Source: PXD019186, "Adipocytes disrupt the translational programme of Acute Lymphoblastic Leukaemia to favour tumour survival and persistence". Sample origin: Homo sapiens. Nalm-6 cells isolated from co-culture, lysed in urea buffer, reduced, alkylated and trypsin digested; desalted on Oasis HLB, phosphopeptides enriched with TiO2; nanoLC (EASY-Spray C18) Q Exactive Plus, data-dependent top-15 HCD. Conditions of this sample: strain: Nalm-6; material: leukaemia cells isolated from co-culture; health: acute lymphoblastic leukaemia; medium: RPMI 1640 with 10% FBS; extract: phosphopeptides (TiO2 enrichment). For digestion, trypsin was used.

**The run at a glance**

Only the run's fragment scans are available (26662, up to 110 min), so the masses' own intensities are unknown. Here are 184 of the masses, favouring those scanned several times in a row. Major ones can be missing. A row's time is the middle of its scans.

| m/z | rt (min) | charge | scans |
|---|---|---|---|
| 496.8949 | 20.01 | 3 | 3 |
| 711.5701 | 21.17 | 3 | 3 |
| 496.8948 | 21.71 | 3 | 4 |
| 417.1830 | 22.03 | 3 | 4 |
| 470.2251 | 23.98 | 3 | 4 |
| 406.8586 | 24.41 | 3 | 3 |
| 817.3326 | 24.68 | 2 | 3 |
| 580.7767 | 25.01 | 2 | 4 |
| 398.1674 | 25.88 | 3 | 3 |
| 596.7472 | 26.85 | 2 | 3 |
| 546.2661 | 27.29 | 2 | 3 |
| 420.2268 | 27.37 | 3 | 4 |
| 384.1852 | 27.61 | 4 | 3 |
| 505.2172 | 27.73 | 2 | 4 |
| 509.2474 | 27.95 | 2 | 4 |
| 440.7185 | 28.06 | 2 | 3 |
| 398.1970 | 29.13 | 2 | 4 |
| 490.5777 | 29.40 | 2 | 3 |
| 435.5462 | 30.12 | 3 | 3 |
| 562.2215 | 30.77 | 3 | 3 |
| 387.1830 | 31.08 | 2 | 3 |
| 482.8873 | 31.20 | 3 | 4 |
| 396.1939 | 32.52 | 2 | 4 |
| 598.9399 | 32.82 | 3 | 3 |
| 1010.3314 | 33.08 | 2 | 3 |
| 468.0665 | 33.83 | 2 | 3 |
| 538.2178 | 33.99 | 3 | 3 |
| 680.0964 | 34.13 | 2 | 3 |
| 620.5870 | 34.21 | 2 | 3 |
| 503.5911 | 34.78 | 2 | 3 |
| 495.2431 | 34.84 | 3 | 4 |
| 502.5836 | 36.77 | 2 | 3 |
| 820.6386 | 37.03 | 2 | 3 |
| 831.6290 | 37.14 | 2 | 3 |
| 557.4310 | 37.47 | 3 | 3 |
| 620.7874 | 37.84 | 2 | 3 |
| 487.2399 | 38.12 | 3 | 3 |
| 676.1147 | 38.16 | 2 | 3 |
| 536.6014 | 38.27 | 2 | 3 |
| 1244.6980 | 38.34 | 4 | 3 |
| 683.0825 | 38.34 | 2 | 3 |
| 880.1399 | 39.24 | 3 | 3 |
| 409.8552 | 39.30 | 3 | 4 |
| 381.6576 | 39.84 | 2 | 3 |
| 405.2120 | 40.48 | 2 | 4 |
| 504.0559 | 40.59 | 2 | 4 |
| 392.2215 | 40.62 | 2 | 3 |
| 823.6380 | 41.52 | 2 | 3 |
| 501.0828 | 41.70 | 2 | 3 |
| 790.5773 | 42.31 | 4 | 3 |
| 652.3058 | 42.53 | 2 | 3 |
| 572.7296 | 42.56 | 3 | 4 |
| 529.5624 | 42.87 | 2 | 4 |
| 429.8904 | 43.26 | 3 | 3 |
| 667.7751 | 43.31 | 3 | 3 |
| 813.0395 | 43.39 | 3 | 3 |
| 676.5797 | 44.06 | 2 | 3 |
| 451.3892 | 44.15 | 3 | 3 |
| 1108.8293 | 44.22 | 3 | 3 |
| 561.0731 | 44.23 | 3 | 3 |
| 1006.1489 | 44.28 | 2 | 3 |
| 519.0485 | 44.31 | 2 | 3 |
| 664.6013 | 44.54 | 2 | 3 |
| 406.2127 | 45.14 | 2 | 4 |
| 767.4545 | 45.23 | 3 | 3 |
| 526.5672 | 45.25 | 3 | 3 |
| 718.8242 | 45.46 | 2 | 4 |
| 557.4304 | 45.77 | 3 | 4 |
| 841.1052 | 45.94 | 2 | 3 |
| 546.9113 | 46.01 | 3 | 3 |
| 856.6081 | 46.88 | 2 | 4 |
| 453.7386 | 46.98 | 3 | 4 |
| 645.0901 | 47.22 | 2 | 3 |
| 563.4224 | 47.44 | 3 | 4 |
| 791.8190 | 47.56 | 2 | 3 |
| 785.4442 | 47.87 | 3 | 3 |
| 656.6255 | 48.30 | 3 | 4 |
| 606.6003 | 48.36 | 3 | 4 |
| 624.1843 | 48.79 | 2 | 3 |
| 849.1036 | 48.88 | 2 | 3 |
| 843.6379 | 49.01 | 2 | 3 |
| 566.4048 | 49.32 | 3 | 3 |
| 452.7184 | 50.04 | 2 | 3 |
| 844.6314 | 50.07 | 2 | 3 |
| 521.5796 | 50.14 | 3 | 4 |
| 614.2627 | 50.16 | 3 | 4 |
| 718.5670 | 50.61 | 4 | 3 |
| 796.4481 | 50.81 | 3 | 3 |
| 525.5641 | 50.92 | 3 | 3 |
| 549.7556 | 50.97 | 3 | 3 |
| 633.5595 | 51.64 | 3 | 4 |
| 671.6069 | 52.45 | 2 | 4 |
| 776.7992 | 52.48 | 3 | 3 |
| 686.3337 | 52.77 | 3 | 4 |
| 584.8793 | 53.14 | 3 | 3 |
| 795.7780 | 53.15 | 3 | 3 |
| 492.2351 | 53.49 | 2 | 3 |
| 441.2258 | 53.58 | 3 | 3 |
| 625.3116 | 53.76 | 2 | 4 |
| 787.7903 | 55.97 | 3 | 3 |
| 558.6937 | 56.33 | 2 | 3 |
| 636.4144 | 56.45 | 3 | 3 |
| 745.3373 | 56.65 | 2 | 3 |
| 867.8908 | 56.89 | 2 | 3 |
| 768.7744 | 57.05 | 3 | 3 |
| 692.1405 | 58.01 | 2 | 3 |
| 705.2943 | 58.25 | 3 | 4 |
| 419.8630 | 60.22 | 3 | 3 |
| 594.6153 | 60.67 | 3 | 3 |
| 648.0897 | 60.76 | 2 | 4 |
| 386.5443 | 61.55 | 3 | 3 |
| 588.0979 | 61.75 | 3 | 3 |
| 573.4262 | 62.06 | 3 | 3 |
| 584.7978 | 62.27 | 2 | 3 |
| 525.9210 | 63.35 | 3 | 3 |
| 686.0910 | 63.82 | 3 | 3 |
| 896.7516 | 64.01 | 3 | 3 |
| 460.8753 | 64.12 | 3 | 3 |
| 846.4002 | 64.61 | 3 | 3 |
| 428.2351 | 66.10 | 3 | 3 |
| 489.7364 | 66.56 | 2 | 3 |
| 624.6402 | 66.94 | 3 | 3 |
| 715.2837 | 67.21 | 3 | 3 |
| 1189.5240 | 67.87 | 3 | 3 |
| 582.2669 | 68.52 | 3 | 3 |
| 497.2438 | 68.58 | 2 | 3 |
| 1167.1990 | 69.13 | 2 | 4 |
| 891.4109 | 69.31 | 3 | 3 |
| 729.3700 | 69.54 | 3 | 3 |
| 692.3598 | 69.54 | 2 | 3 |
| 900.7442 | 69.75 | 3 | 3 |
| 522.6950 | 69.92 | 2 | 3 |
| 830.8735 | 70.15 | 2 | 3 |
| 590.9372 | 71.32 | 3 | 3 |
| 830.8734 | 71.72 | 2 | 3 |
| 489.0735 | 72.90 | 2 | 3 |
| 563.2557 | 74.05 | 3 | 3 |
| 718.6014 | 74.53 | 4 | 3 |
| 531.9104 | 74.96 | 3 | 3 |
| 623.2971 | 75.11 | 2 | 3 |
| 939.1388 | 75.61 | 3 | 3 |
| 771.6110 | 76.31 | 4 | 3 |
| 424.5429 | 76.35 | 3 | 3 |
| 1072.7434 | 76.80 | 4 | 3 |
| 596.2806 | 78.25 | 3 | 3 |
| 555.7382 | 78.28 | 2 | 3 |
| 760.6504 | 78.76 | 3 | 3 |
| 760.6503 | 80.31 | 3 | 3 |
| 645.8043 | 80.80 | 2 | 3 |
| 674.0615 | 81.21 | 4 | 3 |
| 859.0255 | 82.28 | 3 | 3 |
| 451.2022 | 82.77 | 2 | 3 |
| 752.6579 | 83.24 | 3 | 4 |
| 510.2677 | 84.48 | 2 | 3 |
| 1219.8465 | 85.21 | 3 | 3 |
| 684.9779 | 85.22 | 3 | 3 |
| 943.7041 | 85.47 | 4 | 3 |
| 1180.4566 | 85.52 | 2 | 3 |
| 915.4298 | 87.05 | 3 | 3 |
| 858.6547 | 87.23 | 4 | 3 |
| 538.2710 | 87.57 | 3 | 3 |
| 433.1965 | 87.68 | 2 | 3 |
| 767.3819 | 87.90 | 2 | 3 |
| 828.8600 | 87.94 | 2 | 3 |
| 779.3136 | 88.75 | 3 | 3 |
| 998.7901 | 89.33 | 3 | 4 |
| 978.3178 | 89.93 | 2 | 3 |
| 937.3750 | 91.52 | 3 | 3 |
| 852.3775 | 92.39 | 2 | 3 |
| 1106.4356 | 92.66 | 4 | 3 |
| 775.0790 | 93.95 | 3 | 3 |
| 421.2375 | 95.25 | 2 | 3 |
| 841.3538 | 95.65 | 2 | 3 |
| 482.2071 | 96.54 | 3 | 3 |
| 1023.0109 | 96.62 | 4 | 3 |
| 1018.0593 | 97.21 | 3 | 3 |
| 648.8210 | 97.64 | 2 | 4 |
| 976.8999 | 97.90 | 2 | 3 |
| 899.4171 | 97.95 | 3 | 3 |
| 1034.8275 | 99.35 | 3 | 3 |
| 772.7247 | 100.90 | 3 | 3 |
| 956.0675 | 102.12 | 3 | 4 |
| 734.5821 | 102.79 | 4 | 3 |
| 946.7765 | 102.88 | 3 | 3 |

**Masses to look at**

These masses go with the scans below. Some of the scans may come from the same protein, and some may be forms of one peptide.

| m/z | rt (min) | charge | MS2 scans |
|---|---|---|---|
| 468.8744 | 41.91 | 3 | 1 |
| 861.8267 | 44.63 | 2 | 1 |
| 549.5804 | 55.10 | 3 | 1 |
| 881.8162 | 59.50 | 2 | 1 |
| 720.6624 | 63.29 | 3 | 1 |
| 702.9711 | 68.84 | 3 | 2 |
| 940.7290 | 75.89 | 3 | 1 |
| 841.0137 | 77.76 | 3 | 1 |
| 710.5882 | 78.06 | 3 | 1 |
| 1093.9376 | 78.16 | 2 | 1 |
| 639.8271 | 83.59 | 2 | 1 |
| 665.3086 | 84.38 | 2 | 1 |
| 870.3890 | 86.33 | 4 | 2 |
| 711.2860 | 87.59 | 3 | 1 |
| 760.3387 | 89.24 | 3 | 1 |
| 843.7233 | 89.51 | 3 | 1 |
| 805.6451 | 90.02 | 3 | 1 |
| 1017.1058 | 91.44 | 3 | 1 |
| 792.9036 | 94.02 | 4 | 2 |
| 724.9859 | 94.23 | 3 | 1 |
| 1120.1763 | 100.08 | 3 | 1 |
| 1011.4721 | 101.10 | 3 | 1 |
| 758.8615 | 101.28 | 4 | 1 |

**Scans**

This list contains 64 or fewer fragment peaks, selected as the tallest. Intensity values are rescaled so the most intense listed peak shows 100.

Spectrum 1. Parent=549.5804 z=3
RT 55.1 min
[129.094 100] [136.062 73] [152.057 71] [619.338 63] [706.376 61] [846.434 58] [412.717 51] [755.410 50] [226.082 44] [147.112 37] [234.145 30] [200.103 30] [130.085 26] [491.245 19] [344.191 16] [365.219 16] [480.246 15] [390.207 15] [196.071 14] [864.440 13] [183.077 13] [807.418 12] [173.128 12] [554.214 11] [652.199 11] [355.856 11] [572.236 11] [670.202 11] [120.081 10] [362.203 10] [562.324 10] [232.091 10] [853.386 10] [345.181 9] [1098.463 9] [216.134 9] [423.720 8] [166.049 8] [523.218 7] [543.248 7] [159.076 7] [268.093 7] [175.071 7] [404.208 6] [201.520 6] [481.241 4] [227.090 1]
Identified fragments: 147.112: y1 +K, 234.145: y2 +S, 362.203: y3 +Q, 562.324: y5 +SL, 619.338: y6 +G, 706.376: y7 +S, 807.418: y8 +T, 404.208: y8^2, 864.440: y9 +G, 200.103: b2 +AQ, 670.202: b6, 130.085: y1-NH3, 216.134: y2-H2O, 344.191: y3-H2O, 345.181: y3-NH3, 846.434: y9-H2O, 423.720: y9-H2O^2, 183.077: b2-NH3, 572.236: b6-H3PO4, 652.199: b6-H2O, 159.076: internal-GT, 232.091: internal-SGS
Sequence: AQS(ph)TDSLGTSGSLQSK (possible, 50%) or AQSTDS(ph)LGTSGSLQSK (unlikely, 25%) or AQST(ph)DSLGTSGSLQSK (unlikely, 20%)
The fragments leave the site open.
Source protein: Rab GTPase-binding effector protein 1 (RABEP1, Q15276)

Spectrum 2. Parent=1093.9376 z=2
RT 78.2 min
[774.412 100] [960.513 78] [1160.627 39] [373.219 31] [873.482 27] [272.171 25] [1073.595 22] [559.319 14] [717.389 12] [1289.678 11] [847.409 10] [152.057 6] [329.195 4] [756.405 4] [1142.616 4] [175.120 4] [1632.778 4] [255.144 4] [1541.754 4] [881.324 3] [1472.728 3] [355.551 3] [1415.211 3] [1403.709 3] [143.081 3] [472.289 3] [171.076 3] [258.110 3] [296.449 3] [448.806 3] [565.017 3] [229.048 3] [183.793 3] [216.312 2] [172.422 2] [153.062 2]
Identified fragments: 175.120: y1 +R, 272.171: y2 +P, 373.219: y3 +T, 472.289: y4 +V, 559.319: y5 +S, 717.389: y7 +GT, 774.412: y8 +G, 873.482: y9 +V, 960.513: y10 +S, 1073.595: y11 +L, 1160.627: y12 +S, 1289.678: y13 +E, 1403.709: y14 +N, 255.144: y2-NH3, 756.405: y8-H2O, 1142.616: y12-H2O, 1472.728: y15-H3PO4, 1632.778: y16-H3PO4, 171.076: b2-H3PO4, 258.110: b3-H3PO4
Sequence: TS(ph)STC(cam)S(ph)NESLSVGGTSVTPR (possible, 45%) or TSS(ph)TC(cam)S(ph)NESLSVGGTSVTPR (unlikely, 20%) or T(ph)SSTC(cam)S(ph)NESLSVGGTSVTPR (unlikely, 5%) or TSST(ph)C(cam)S(ph)NESLSVGGTSVTPR (unlikely, 5%)
The fragments leave the site open.
Source protein: TBC1 domain family member 4 (TBC1D4, O60343)

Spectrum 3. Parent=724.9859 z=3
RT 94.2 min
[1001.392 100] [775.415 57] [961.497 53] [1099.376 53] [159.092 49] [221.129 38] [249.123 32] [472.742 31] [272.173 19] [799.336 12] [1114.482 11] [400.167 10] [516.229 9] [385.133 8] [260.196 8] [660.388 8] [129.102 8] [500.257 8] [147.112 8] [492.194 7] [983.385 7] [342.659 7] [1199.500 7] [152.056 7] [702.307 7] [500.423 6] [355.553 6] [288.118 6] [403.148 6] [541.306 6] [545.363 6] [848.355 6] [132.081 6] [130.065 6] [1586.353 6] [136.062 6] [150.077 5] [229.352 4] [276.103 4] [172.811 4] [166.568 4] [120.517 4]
Identified fragments: 147.112: y1 +K, 260.196: y2 +I, 545.363: y5 +TAL, 660.388: y6 +D, 775.415: y7 +D, 961.497: y8 +W, 500.257: b5, 1099.376: b10, 129.102: y1-H2O, 472.742: y8-NH3^2, 342.659: b7-H3PO4^2, 799.336: b8-H3PO4, 400.167: b8-H3PO4^2, 1001.392: b10-H3PO4, 1114.482: b11-H3PO4, 288.118: internal-DTA, 403.148: internal-DDTA, 159.092: immonium W
Sequence: RGTGQS(ph)DDSDIWDDTALIK (probable, 95%)
Source protein: Survival motor neuron protein (SMN1, Q16637)

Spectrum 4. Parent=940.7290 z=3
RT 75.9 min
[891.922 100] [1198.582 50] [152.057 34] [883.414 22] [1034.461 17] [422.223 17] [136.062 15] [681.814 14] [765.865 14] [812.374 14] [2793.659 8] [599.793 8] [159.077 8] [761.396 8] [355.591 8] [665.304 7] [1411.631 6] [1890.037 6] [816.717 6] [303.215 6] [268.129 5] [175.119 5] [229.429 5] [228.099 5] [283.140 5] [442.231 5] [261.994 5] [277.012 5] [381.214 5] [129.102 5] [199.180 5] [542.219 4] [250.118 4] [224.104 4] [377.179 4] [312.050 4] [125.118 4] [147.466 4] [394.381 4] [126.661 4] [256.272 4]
Identified fragments: 422.223: y4, 665.304: y6 +QD, 812.374: y7 +F, 883.414: y8 +A, 681.814: y12^2, 765.865: y14^2 +PA, 159.077: b2 +SA, 129.102: y1-H2O, 228.099: b3-H3PO4, 442.231: internal-IEAQ
Sequence: SAS(ph)PTIEAQGTS(ph)PAHDNIAFQDSTSK (possible, 60%) or SAS(ph)PT(ph)IEAQGTSPAHDNIAFQDSTSK (unlikely, 10%) or SAS(ph)PTIEAQGT(ph)SPAHDNIAFQDSTSK (unlikely, 10%) or SASPT(ph)IEAQGTS(ph)PAHDNIAFQDSTSK (unlikely, 5%)
The fragments leave the site open.
Source protein: Inositol 1,4,5-triphosphate receptor associated 2 (IRAG2, Q12912)

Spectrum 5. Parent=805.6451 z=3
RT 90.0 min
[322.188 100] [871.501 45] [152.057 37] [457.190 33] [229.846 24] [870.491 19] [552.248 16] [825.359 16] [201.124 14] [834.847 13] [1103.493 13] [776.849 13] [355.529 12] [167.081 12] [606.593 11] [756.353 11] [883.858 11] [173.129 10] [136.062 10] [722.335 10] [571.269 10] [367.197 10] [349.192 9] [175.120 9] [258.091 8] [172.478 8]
Identified fragments: 175.120: y1 +R, 322.188: y2 +F, 722.335: y6, 1103.493: y9 +HED, 552.248: y9^2, 834.847: y14^2, 201.124: b2 +LS, 173.129: a2
Sequence: LSTT(ph)PS(ph)PTS(ph)SLHEDGVEDFR (unlikely, 25%) or LSTT(ph)PS(ph)PTSS(ph)LHEDGVEDFR (unlikely, 15%) or LSTT(ph)PS(ph)PT(ph)SSLHEDGVEDFR (unlikely, 10%) or LST(ph)TPS(ph)PTS(ph)SLHEDGVEDFR (unlikely, 5%)
The fragments leave the site open.
Source protein: TOX high mobility group box family member 4 (TOX4, O94842), if the peptide is right

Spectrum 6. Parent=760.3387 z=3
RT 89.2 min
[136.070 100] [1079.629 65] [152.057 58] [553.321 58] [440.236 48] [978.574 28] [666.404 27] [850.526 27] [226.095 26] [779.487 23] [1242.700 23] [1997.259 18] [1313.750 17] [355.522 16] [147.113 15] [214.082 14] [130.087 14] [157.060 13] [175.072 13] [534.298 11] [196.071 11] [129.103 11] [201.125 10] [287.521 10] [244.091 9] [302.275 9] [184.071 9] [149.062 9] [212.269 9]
Identified fragments: 440.236: y3 +HQR, 553.321: y4 +L, 666.404: y5 +L, 779.487: y6 +L, 850.526: y7 +A, 978.574: y8 +Q, 1079.629: y9 +T, 1242.700: y10 +Y, 1313.750: y11 +A, 175.072: b2 +SS, 157.060: b2-H2O, 244.091: b3-H2O
Sequence: SSSSGS(ph)DDYAYTQALLLHQR (possible, 45%) or SSS(ph)SGSDDYAYTQALLLHQR (unlikely, 20%) or SSSS(ph)GSDDYAYTQALLLHQR (unlikely, 20%) or SS(ph)SSGSDDYAYTQALLLHQR (unlikely, 10%)
The fragments leave the site open.
Source protein: TGF-beta-activated kinase 1 and MAP3K7-binding protein 3 (TAB3, Q8N5C8)

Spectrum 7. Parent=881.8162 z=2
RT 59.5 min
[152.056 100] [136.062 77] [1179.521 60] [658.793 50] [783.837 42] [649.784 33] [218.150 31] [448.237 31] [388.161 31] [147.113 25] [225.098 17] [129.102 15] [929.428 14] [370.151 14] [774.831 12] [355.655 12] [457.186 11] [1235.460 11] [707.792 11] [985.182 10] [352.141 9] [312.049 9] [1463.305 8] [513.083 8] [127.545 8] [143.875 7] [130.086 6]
Identified fragments: 147.113: y1 +K, 218.150: y2 +A, 448.237: y4 +TE, 388.161: b3 +YSH, 129.102: y1-H2O, 130.086: y1-NH3, 707.792: y12-H3PO4^2, 370.151: b3-H2O, 457.186: b4-H3PO4
Sequence: YSHS(ph)YLS(ph)DSDTEAK (unlikely, 20%) or YSHSYLS(ph)DS(ph)DTEAK (unlikely, 15%) or YSHS(ph)YLSDS(ph)DTEAK (unlikely, 15%) or YSHSY(ph)LS(ph)DSDTEAK (unlikely, 15%)
The fragments leave the site open.
Source protein: Unconventional myosin-XVIIIa (MYO18A, Q92614), if the peptide is right

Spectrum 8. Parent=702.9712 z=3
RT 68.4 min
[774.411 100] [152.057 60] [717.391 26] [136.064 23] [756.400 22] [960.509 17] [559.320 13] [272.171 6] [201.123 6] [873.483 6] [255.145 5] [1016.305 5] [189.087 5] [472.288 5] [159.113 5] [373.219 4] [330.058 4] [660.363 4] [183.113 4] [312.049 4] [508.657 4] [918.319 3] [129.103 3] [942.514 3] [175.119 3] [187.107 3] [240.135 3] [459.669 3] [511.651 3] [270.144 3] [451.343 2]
Identified fragments: 175.119: y1 +R, 272.171: y2 +P, 373.219: y3 +T, 472.288: y4 +V, 559.320: y5 +S, 660.363: y6 +T, 717.391: y7 +G, 774.411: y8 +G, 873.483: y9 +V, 960.509: y10 +S, 189.087: b2 +TS, 255.145: y2-NH3, 756.400: y8-H2O, 1016.305: b9-H2O, 159.113: internal-SV-CO, 183.113: internal-SL-H2O, 187.107: internal-SV, 201.123: internal-SL
Sequence: TSS(ph)TC(cam)SNESLSVGGTSVTPR (unlikely, 35%) or TSSTC(cam)S(ph)NESLSVGGTSVTPR (unlikely, 30%) or TSST(ph)C(cam)SNESLSVGGTSVTPR (unlikely, 20%) or TSSTC(cam)SNES(ph)LSVGGTSVTPR (unlikely, 10%)
The fragments leave the site open.
Source protein: TBC1 domain family member 4 (TBC1D4, O60343)

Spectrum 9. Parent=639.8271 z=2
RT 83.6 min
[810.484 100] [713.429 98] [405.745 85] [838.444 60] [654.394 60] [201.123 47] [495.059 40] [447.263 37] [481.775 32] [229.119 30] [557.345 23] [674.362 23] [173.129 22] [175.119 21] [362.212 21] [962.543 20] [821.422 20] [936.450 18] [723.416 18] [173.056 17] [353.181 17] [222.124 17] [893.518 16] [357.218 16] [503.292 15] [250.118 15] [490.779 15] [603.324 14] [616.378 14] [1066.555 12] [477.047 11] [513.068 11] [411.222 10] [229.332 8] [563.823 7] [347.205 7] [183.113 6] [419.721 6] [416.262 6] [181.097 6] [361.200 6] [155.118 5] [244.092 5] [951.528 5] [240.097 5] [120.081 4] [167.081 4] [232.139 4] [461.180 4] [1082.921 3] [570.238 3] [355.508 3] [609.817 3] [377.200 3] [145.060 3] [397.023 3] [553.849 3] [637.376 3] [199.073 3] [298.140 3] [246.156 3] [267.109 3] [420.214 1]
Identified fragments: 175.119: y1 +R, 232.139: y2 +G, 416.262: y4 +AL, 503.292: y5 +S, 616.378: y6 +L, 713.429: y7 +P, 357.218: y7^2, 810.484: y8 +P, 405.745: y8^2, 201.123: b2 +LS, 893.518: y9-H3PO4, 447.263: y9-H3PO4^2, 490.779: y10-H3PO4^2, 183.113: b2-H2O, 173.129: a2
Sequence: LSST(ph)PPLSALGR (confident, 99%)
Source protein: Integrator complex subunit 1 (INTS1, Q8N201)

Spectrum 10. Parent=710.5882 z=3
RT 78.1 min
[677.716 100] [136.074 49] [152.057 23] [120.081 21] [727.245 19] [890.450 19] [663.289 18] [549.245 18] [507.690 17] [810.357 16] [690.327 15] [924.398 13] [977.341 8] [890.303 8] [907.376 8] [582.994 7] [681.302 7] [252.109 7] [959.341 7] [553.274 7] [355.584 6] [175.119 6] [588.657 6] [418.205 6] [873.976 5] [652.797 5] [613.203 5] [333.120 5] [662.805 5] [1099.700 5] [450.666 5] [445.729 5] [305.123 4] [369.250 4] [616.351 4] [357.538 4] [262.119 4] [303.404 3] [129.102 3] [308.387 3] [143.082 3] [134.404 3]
Identified fragments: 175.119: y1 +R, 252.109: b3 +GGH, 613.203: b6 +MDD, 727.245: b8 +GG, 890.303: b9 +Y, 977.341: b10 +S, 418.205: y4-H3PO4, 549.245: y5-H3PO4, 663.289: y6-H3PO4, 810.357: y7-H3PO4, 924.398: y8-H3PO4, 262.119: internal-NF, 333.120: internal-SMN, 120.081: immonium F, 136.074: immonium Y
Sequence: GGHMDDGGYSMNFNMS(ph)SSR (unlikely, 35%) or GGHMDDGGYSMNFNMSSS(ph)R (unlikely, 30%) or GGHMDDGGYSMNFNMSS(ph)SR (unlikely, 30%)
The fragments leave the site open.
Source protein: RNA-binding motif protein, X chromosome (RBMX, P38159) (or a close relative)

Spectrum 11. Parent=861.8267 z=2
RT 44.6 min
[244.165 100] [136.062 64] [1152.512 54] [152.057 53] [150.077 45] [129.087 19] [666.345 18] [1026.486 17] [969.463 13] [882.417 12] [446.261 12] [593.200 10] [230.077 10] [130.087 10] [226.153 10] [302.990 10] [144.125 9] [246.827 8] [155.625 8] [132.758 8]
Identified fragments: 244.165: y2 +PK, 446.261: y4 +TT, 666.345: y6 +GY, 882.417: y8 +ES, 969.463: y9 +S, 1026.486: y10 +G, 130.087: y1-NH3, 226.153: y2-H2O, 1152.512: y12-H3PO4, 230.077: internal-DN
Sequence: GADNDGS(ph)GSESGYTTPK (probable, 90%)
Source protein: FMR1-interacting protein NUFIP2 (NUFIP2, Q7Z417)

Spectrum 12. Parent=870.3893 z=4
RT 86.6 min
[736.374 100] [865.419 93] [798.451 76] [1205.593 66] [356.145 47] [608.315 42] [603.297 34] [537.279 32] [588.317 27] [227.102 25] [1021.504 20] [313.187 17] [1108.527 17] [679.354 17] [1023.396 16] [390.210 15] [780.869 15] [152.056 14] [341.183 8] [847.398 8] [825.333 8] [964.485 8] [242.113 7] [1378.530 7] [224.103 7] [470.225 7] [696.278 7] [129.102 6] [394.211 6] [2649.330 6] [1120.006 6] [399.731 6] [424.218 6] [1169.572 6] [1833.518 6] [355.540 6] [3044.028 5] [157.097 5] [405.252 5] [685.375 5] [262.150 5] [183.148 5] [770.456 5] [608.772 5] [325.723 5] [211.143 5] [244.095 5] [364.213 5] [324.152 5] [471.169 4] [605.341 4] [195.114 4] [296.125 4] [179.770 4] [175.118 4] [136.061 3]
Identified fragments: 175.118: y1 +R, 262.150: y2 +S, 390.210: y3 +Q, 537.279: y4 +F, 608.315: y5 +A, 679.354: y6 +A, 736.374: y7 +G, 865.419: y8 +E, 964.485: y9 +V, 1021.504: y10 +G, 1108.527: y11 +S, 1205.593: y12 +P, 603.297: y12^2, 780.869: y15^2 +PEE, 211.143: b2 +LP, 405.252: b4 +PP, 798.451: b8, 847.398: y8-H2O, 183.148: a2, 770.456: a8, 129.102: internal-GV-CO, 157.097: internal-GV, 195.114: internal-PP, 224.103: internal-PSG-H2O, 227.102: internal-PE, 242.113: internal-PSG, 244.095: internal-EN, 341.183: internal-PSGV, 356.145: internal-PEE, 394.211: internal-PPQA, 470.225: internal-PSGVE, 588.317: internal-PPPPQA
Sequence: LPPPPPQAPPEEENES(ph)EPEEPSGVEGAAFQSR (confident, 99%)
Source protein: Lysine-specific histone demethylase 1A (KDM1A, O60341)

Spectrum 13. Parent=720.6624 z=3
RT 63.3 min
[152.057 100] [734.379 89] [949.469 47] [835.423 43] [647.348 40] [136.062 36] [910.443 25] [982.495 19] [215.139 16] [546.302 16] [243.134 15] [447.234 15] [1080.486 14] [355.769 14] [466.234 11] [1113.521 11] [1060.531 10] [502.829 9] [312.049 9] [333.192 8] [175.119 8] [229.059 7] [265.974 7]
Identified fragments: 175.119: y1 +R, 333.192: y3 +SA, 447.234: y4 +N, 546.302: y5 +V, 647.348: y6 +T, 734.379: y7 +S, 835.423: y8 +T, 949.469: y9 +N, 243.134: b2 +LE, 1080.486: b9, 466.234: y9-H2O^2, 910.443: y17-H3PO4^2, 982.495: b9-H3PO4, 1113.521: b10-H3PO4, 215.139: a2
Sequence: LENARLS(ph)SEMNTSTVNSAR (likely, 70%) or LENARLSS(ph)EMNTSTVNSAR (unlikely, 30%)
The fragments leave the site open.
Source protein: Lamin-B1 (LMNB1, P20700)

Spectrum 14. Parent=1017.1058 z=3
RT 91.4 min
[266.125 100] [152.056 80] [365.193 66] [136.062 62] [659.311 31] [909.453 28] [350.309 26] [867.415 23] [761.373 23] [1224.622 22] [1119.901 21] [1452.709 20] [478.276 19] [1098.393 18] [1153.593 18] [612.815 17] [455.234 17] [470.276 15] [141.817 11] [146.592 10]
Identified fragments: 659.311: y6, 909.453: y8 +HI, 455.234: y8^2, 1153.593: y10 +ML, 1224.622: y11 +A, 612.815: y11^2, 1452.709: y13 +PM, 266.125: b3 +AGH, 365.193: b4 +V, 478.276: b5 +L, 761.373: y14-H3PO4^2
Sequence: AGHVLSSSAGNS(ph)APNS(ph)PMAMLHIGSNPER (unlikely, 25%) or AGHVLSSS(ph)AGNSAPNS(ph)PMAMLHIGSNPER (unlikely, 25%) or AGHVLSS(ph)SAGNSAPNS(ph)PMAMLHIGSNPER (unlikely, 20%) or AGHVLS(ph)SSAGNSAPNS(ph)PMAMLHIGSNPER (unlikely, 15%)
The fragments leave the site open.
Source protein: Transcription factor EB (TFEB, P19484), if the peptide is right

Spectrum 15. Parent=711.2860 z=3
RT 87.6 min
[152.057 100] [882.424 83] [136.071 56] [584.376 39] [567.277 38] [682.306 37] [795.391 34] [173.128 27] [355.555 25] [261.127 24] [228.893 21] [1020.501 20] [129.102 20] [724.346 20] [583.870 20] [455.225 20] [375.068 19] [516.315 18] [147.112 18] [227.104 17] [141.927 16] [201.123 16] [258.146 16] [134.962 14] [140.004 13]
Identified fragments: 147.112: y1 +K, 567.277: y4 +EQY, 682.306: y5 +D, 795.391: y6 +L, 882.424: y7 +S, 129.102: y1-H2O, 455.225: b5-H3PO4, 258.146: internal-ISG
Sequence: TGS(ph)NISGAS(ph)SDISLDEQYK (unlikely, 20%) or TGS(ph)NISGASS(ph)DISLDEQYK (unlikely, 15%) or TGS(ph)NIS(ph)GASSDISLDEQYK (unlikely, 10%) or T(ph)GSNISGAS(ph)SDISLDEQYK (unlikely, 10%)
The fragments leave the site open.
Source protein: Oxysterol-binding protein 1 (OSBP, P22059), if the peptide is right

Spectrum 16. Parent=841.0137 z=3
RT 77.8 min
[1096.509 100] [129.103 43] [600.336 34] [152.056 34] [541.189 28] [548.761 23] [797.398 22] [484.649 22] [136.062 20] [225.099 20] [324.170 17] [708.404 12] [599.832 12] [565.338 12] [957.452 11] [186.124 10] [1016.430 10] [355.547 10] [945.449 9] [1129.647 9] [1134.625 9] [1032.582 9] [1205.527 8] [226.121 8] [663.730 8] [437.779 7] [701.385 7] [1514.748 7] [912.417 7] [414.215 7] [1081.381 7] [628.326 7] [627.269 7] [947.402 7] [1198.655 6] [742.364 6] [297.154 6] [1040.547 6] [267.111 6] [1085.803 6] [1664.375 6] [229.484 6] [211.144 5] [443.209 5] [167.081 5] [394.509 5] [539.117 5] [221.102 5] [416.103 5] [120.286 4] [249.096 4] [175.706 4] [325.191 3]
Identified fragments: 797.398: y6, 912.417: y7 +D, 1096.509: y9 +PS, 548.761: y9^2, 249.096: b2 +(pyro)-QH, 416.103: b3 +S(ph), 484.649: b8^2, 1081.381: b9 +L, 541.189: b9^2, 663.730: b11^2 +MN, 1016.430: y17-NH3^2, 221.102: a2
Sequence: (pyro)-QHS(ph)GDHENLMNVPSDKEMFSR (probable, 90%)
Source protein: Phosphoprotein associated with glycosphingolipid-enriched microdomains 1 (PAG1, Q9NWQ8)

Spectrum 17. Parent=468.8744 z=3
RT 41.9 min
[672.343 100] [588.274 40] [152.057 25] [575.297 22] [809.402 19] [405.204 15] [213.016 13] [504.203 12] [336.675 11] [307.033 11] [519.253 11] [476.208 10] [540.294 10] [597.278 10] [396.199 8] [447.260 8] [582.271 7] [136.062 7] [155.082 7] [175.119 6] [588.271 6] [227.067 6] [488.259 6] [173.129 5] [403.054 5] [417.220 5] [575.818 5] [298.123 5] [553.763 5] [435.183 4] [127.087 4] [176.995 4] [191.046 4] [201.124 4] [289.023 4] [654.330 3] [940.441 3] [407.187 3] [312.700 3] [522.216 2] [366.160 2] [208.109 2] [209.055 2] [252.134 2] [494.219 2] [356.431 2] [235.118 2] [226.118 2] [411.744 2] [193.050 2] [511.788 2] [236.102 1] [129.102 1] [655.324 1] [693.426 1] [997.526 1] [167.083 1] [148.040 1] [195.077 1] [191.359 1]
Identified fragments: 175.119: y1 +R, 417.220: y4 +GGQ, 488.259: y5 +A, 575.297: y6 +S, 672.343: y7 +P, 336.675: y7^2, 809.402: y8 +H, 405.204: y8^2, 940.441: y9 +M, 519.253: y10^2 +P, 201.124: b2 +IS, 654.330: y7-H2O, 655.324: y7-NH3, 396.199: y8-H2O^2, 553.763: y11-H3PO4^2, 597.278: y12-H3PO4^2, 173.129: a2, 235.118: internal-HP, 366.160: internal-PMH
Sequence: ISS(ph)PMHPSAGGQR (confident, 99%)
Source protein: Transcription elongation factor SPT5 (SUPT5H, O00267)

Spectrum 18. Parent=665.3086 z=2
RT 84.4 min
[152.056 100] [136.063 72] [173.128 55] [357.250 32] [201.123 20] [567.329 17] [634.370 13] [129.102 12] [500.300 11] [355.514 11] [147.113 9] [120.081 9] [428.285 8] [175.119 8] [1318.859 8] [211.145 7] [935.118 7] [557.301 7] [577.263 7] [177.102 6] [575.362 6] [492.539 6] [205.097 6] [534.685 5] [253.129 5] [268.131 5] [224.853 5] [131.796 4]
Identified fragments: 147.113: y1 +K, 357.250: y3 +PL, 428.285: y4 +A, 575.362: y5 +F, 201.123: b2 +SL, 129.102: y1-H2O, 173.128: a2, 120.081: immonium F
Sequence: SLES(ph)GSNFAPLK (likely, 70%) or SLESGS(ph)NFAPLK (unlikely, 20%)
The fragments leave the site open.
Source protein: Tumor necrosis factor alpha-induced protein 3 (TNFAIP3, P21580)

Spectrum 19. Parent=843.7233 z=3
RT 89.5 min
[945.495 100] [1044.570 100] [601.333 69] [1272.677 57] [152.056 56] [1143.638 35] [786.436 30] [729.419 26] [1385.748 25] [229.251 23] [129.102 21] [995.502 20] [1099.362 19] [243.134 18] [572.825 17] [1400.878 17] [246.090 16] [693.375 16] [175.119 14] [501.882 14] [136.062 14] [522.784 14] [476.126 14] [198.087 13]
Identified fragments: 175.119: y1 +R, 601.333: y5, 729.419: y6 +K, 945.495: y8 +SE, 1044.570: y9 +V, 522.784: y9^2, 1143.638: y10 +V, 1272.677: y11 +E, 1385.748: y12 +L, 693.375: y12^2, 786.436: y14^2 +SV, 246.090: b2 +MN, 243.134: internal-LE
Sequence: MNSQDS(ph)NTSVLEVVSEKPLSER (possible, 40%) or MNS(ph)QDSNTSVLEVVSEKPLSER (possible, 40%) or MNSQDSNT(ph)SVLEVVSEKPLSER (unlikely, 10%)
The fragments leave the site open.
Source protein: DNA helicase MCM8 (MCM8, Q9UJA3)

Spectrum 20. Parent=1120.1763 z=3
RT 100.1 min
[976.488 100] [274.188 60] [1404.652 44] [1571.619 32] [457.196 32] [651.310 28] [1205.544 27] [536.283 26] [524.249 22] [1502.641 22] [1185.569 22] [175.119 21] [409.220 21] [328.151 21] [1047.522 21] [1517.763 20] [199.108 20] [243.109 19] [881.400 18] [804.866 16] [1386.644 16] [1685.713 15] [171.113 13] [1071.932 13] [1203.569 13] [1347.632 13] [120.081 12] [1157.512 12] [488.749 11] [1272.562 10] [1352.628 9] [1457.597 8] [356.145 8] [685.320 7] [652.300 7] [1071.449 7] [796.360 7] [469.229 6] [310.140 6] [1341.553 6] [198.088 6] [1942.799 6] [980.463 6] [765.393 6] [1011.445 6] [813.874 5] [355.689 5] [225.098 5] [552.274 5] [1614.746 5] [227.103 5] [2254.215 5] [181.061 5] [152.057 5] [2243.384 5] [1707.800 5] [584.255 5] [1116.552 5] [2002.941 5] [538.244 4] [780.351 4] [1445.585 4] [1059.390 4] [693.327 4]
Identified fragments: 175.119: y1 +R, 409.220: y3 +YA, 524.249: y4 +D, 652.300: y5 +Q, 765.393: y6 +L, 976.488: y8 +PN, 488.749: y8^2, 1047.522: y9 +A, 1502.641: y14, 243.109: b2 +QN, 685.320: b13^2, 1116.552: y10-H3PO4, 1203.569: y11-H3PO4, 1347.632: y13-H3PO4, 1404.652: y14-H3PO4, 225.098: b2-H2O, 1205.544: b12-NH3, 813.874: b16-H2O^2, 171.113: internal-GL, 199.108: internal-PT, 120.081: immonium F
Sequence: QNPTVGSHC(cam)AGLFSTSVLGGSSS(ph)APNLQDYAR (likely, 75%) or QNPTVGSHC(cam)AGLFSTSVLGGSS(ph)SAPNLQDYAR (unlikely, 15%)
The fragments leave the site open.
Source protein: Inositol hexakisphosphate and diphosphoinositol-pentakisphosphate kinase 2 (PPIP5K2, O43314)

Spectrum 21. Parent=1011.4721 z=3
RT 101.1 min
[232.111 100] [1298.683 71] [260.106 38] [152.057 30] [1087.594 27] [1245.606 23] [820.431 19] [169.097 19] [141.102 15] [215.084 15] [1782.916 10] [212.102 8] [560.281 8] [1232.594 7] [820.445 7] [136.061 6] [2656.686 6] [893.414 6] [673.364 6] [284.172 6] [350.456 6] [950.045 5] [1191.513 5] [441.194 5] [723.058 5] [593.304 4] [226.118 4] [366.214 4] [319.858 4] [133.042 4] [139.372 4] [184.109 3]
Identified fragments: 284.172: y2 +HK, 560.281: y4 +FE, 673.364: y5 +I, 820.431: y6 +F, 1087.594: y9 +PAV, 1298.683: y11 +PN, 1782.916: y16, 260.106: b2 +C(cam)V, 133.042: a1, 232.111: a2, 141.102: internal-PA-CO, 169.097: internal-PA, 184.109: internal-PN-CO, 212.102: internal-PN, 226.118: internal-QP
Sequence: C(cam)VPAPGAGASGGTS(ph)PSATQPNPAVFIFEHK (likely, 65%) or C(cam)VPAPGAGAS(ph)GGTSPSATQPNPAVFIFEHK (unlikely, 15%) or C(cam)VPAPGAGASGGT(ph)SPSATQPNPAVFIFEHK (unlikely, 5%)
The fragments leave the site open.
Source protein: TBC1 domain family member 4 (TBC1D4, O60343)

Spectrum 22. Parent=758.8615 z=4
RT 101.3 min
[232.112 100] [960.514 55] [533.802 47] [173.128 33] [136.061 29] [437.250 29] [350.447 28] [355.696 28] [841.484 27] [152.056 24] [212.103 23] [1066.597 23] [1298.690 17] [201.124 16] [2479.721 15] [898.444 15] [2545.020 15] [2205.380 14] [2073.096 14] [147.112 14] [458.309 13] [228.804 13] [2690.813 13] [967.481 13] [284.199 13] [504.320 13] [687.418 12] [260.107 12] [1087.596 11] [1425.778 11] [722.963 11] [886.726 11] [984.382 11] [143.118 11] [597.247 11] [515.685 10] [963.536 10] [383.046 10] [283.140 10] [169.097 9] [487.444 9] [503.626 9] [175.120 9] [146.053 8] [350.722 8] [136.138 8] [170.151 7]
Identified fragments: 175.120: y1 +R, 458.309: y4 +GLL, 687.418: y6 +TQ, 841.484: y8 +GP, 1066.597: y11 +PGA, 533.802: y11^2, 284.199: b3 +GLL, 967.481: y19-H2O^2, 143.118: a2
Sequence: GLLAS(ph)DLN(deam)TDGDMRVTPEPGAGPTQGLLR (possible, 45%) or GLLASDLNTDGDMRVT(ph)PEPGAGPTQGLLR via the M+1 peak (unlikely, 5%)
Source protein: Transcriptional repressor p66-alpha (GATAD2A, Q86YP4), if the peptide is right

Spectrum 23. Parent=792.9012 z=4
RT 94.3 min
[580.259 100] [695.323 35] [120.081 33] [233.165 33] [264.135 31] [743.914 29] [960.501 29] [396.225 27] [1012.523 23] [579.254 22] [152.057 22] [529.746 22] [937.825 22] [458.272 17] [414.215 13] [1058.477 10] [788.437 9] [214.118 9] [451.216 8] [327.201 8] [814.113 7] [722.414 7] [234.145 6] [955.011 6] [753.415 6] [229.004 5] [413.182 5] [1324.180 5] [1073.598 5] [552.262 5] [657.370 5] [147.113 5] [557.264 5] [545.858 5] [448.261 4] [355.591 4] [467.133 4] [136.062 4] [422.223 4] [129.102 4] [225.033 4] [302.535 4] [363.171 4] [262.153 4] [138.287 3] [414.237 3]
Identified fragments: no ion series assigned
Sequence: no confident match

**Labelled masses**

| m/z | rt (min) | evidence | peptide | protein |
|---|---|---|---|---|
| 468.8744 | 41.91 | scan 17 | ISS(ph)PMHPSAGGQR | SUPT5H |
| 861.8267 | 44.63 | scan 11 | GADNDGS(ph)GSESGYTTPK | NUFIP2 |
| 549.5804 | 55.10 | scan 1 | AQS(ph)TDSLGTSGSLQSK (site uncertain) | RABEP1 |
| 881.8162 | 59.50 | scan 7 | YSHS(ph)YLS(ph)DSDTEAK (only a guess) | MYO18A, if the peptide is right |
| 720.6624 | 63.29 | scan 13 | LENARLS(ph)SEMNTSTVNSAR (site uncertain) | LMNB1 |
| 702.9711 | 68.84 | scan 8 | TSS(ph)TC(cam)SNESLSVGGTSVTPR (site uncertain) | TBC1D4 |
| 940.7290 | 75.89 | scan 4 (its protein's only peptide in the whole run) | SAS(ph)PTIEAQGTS(ph)PAHDNIAFQDSTSK (site uncertain) | IRAG2 (rests on one peptide) |
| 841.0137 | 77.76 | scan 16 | (pyro)-QHS(ph)GDHENLMNVPSDKEMFSR | PAG1 |
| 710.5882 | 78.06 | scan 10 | GGHMDDGGYSMNFNMS(ph)SSR (site uncertain) | RBMX (or a close relative) |
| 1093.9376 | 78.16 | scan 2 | TS(ph)STC(cam)S(ph)NESLSVGGTSVTPR (site uncertain) | TBC1D4 |
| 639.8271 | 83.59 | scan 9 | LSST(ph)PPLSALGR | INTS1 |
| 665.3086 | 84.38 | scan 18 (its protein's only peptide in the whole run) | SLES(ph)GSNFAPLK (site uncertain) | TNFAIP3 (rests on one peptide) |
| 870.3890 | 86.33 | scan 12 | LPPPPPQAPPEEENES(ph)EPEEPSGVEGAAFQSR | KDM1A |
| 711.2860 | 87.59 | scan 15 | TGS(ph)NISGAS(ph)SDISLDEQYK (only a guess) | OSBP, if the peptide is right |
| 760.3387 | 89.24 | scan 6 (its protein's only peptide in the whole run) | SSSSGS(ph)DDYAYTQALLLHQR (site uncertain) | TAB3 (rests on one peptide) |
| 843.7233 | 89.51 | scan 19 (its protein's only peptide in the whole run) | MNSQDS(ph)NTSVLEVVSEKPLSER (site uncertain) | MCM8 (rests on one peptide) |
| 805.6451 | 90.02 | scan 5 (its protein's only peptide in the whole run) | LSTT(ph)PS(ph)PTS(ph)SLHEDGVEDFR (only a guess) | TOX4, if the peptide is right (rests on one peptide) |
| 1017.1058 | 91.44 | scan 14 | AGHVLSSSAGNS(ph)APNS(ph)PMAMLHIGSNPER (only a guess) | TFEB, if the peptide is right |
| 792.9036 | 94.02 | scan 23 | unlabelled | - |
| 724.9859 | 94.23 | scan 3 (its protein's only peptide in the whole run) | RGTGQS(ph)DDSDIWDDTALIK | SMN1 (rests on one peptide) |
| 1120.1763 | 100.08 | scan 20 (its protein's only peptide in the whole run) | QNPTVGSHC(cam)AGLFSTSVLGGSSS(ph)APNLQDYAR (site uncertain) | PPIP5K2 (rests on one peptide) |
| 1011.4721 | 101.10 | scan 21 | C(cam)VPAPGAGASGGTS(ph)PSATQPNPAVFIFEHK (site uncertain) | TBC1D4 |
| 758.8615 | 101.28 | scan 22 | GLLAS(ph)DLN(deam)TDGDMRVTPEPGAGPTQGLLR (only a guess) | GATAD2A, if the peptide is right |

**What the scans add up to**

- Scans 2, 8 and 21: 2 peptides of TBC1 domain family member 4 (TBC1D4, O60343). These scans cover residues 93-122 and 749-768 of its 1298 residues.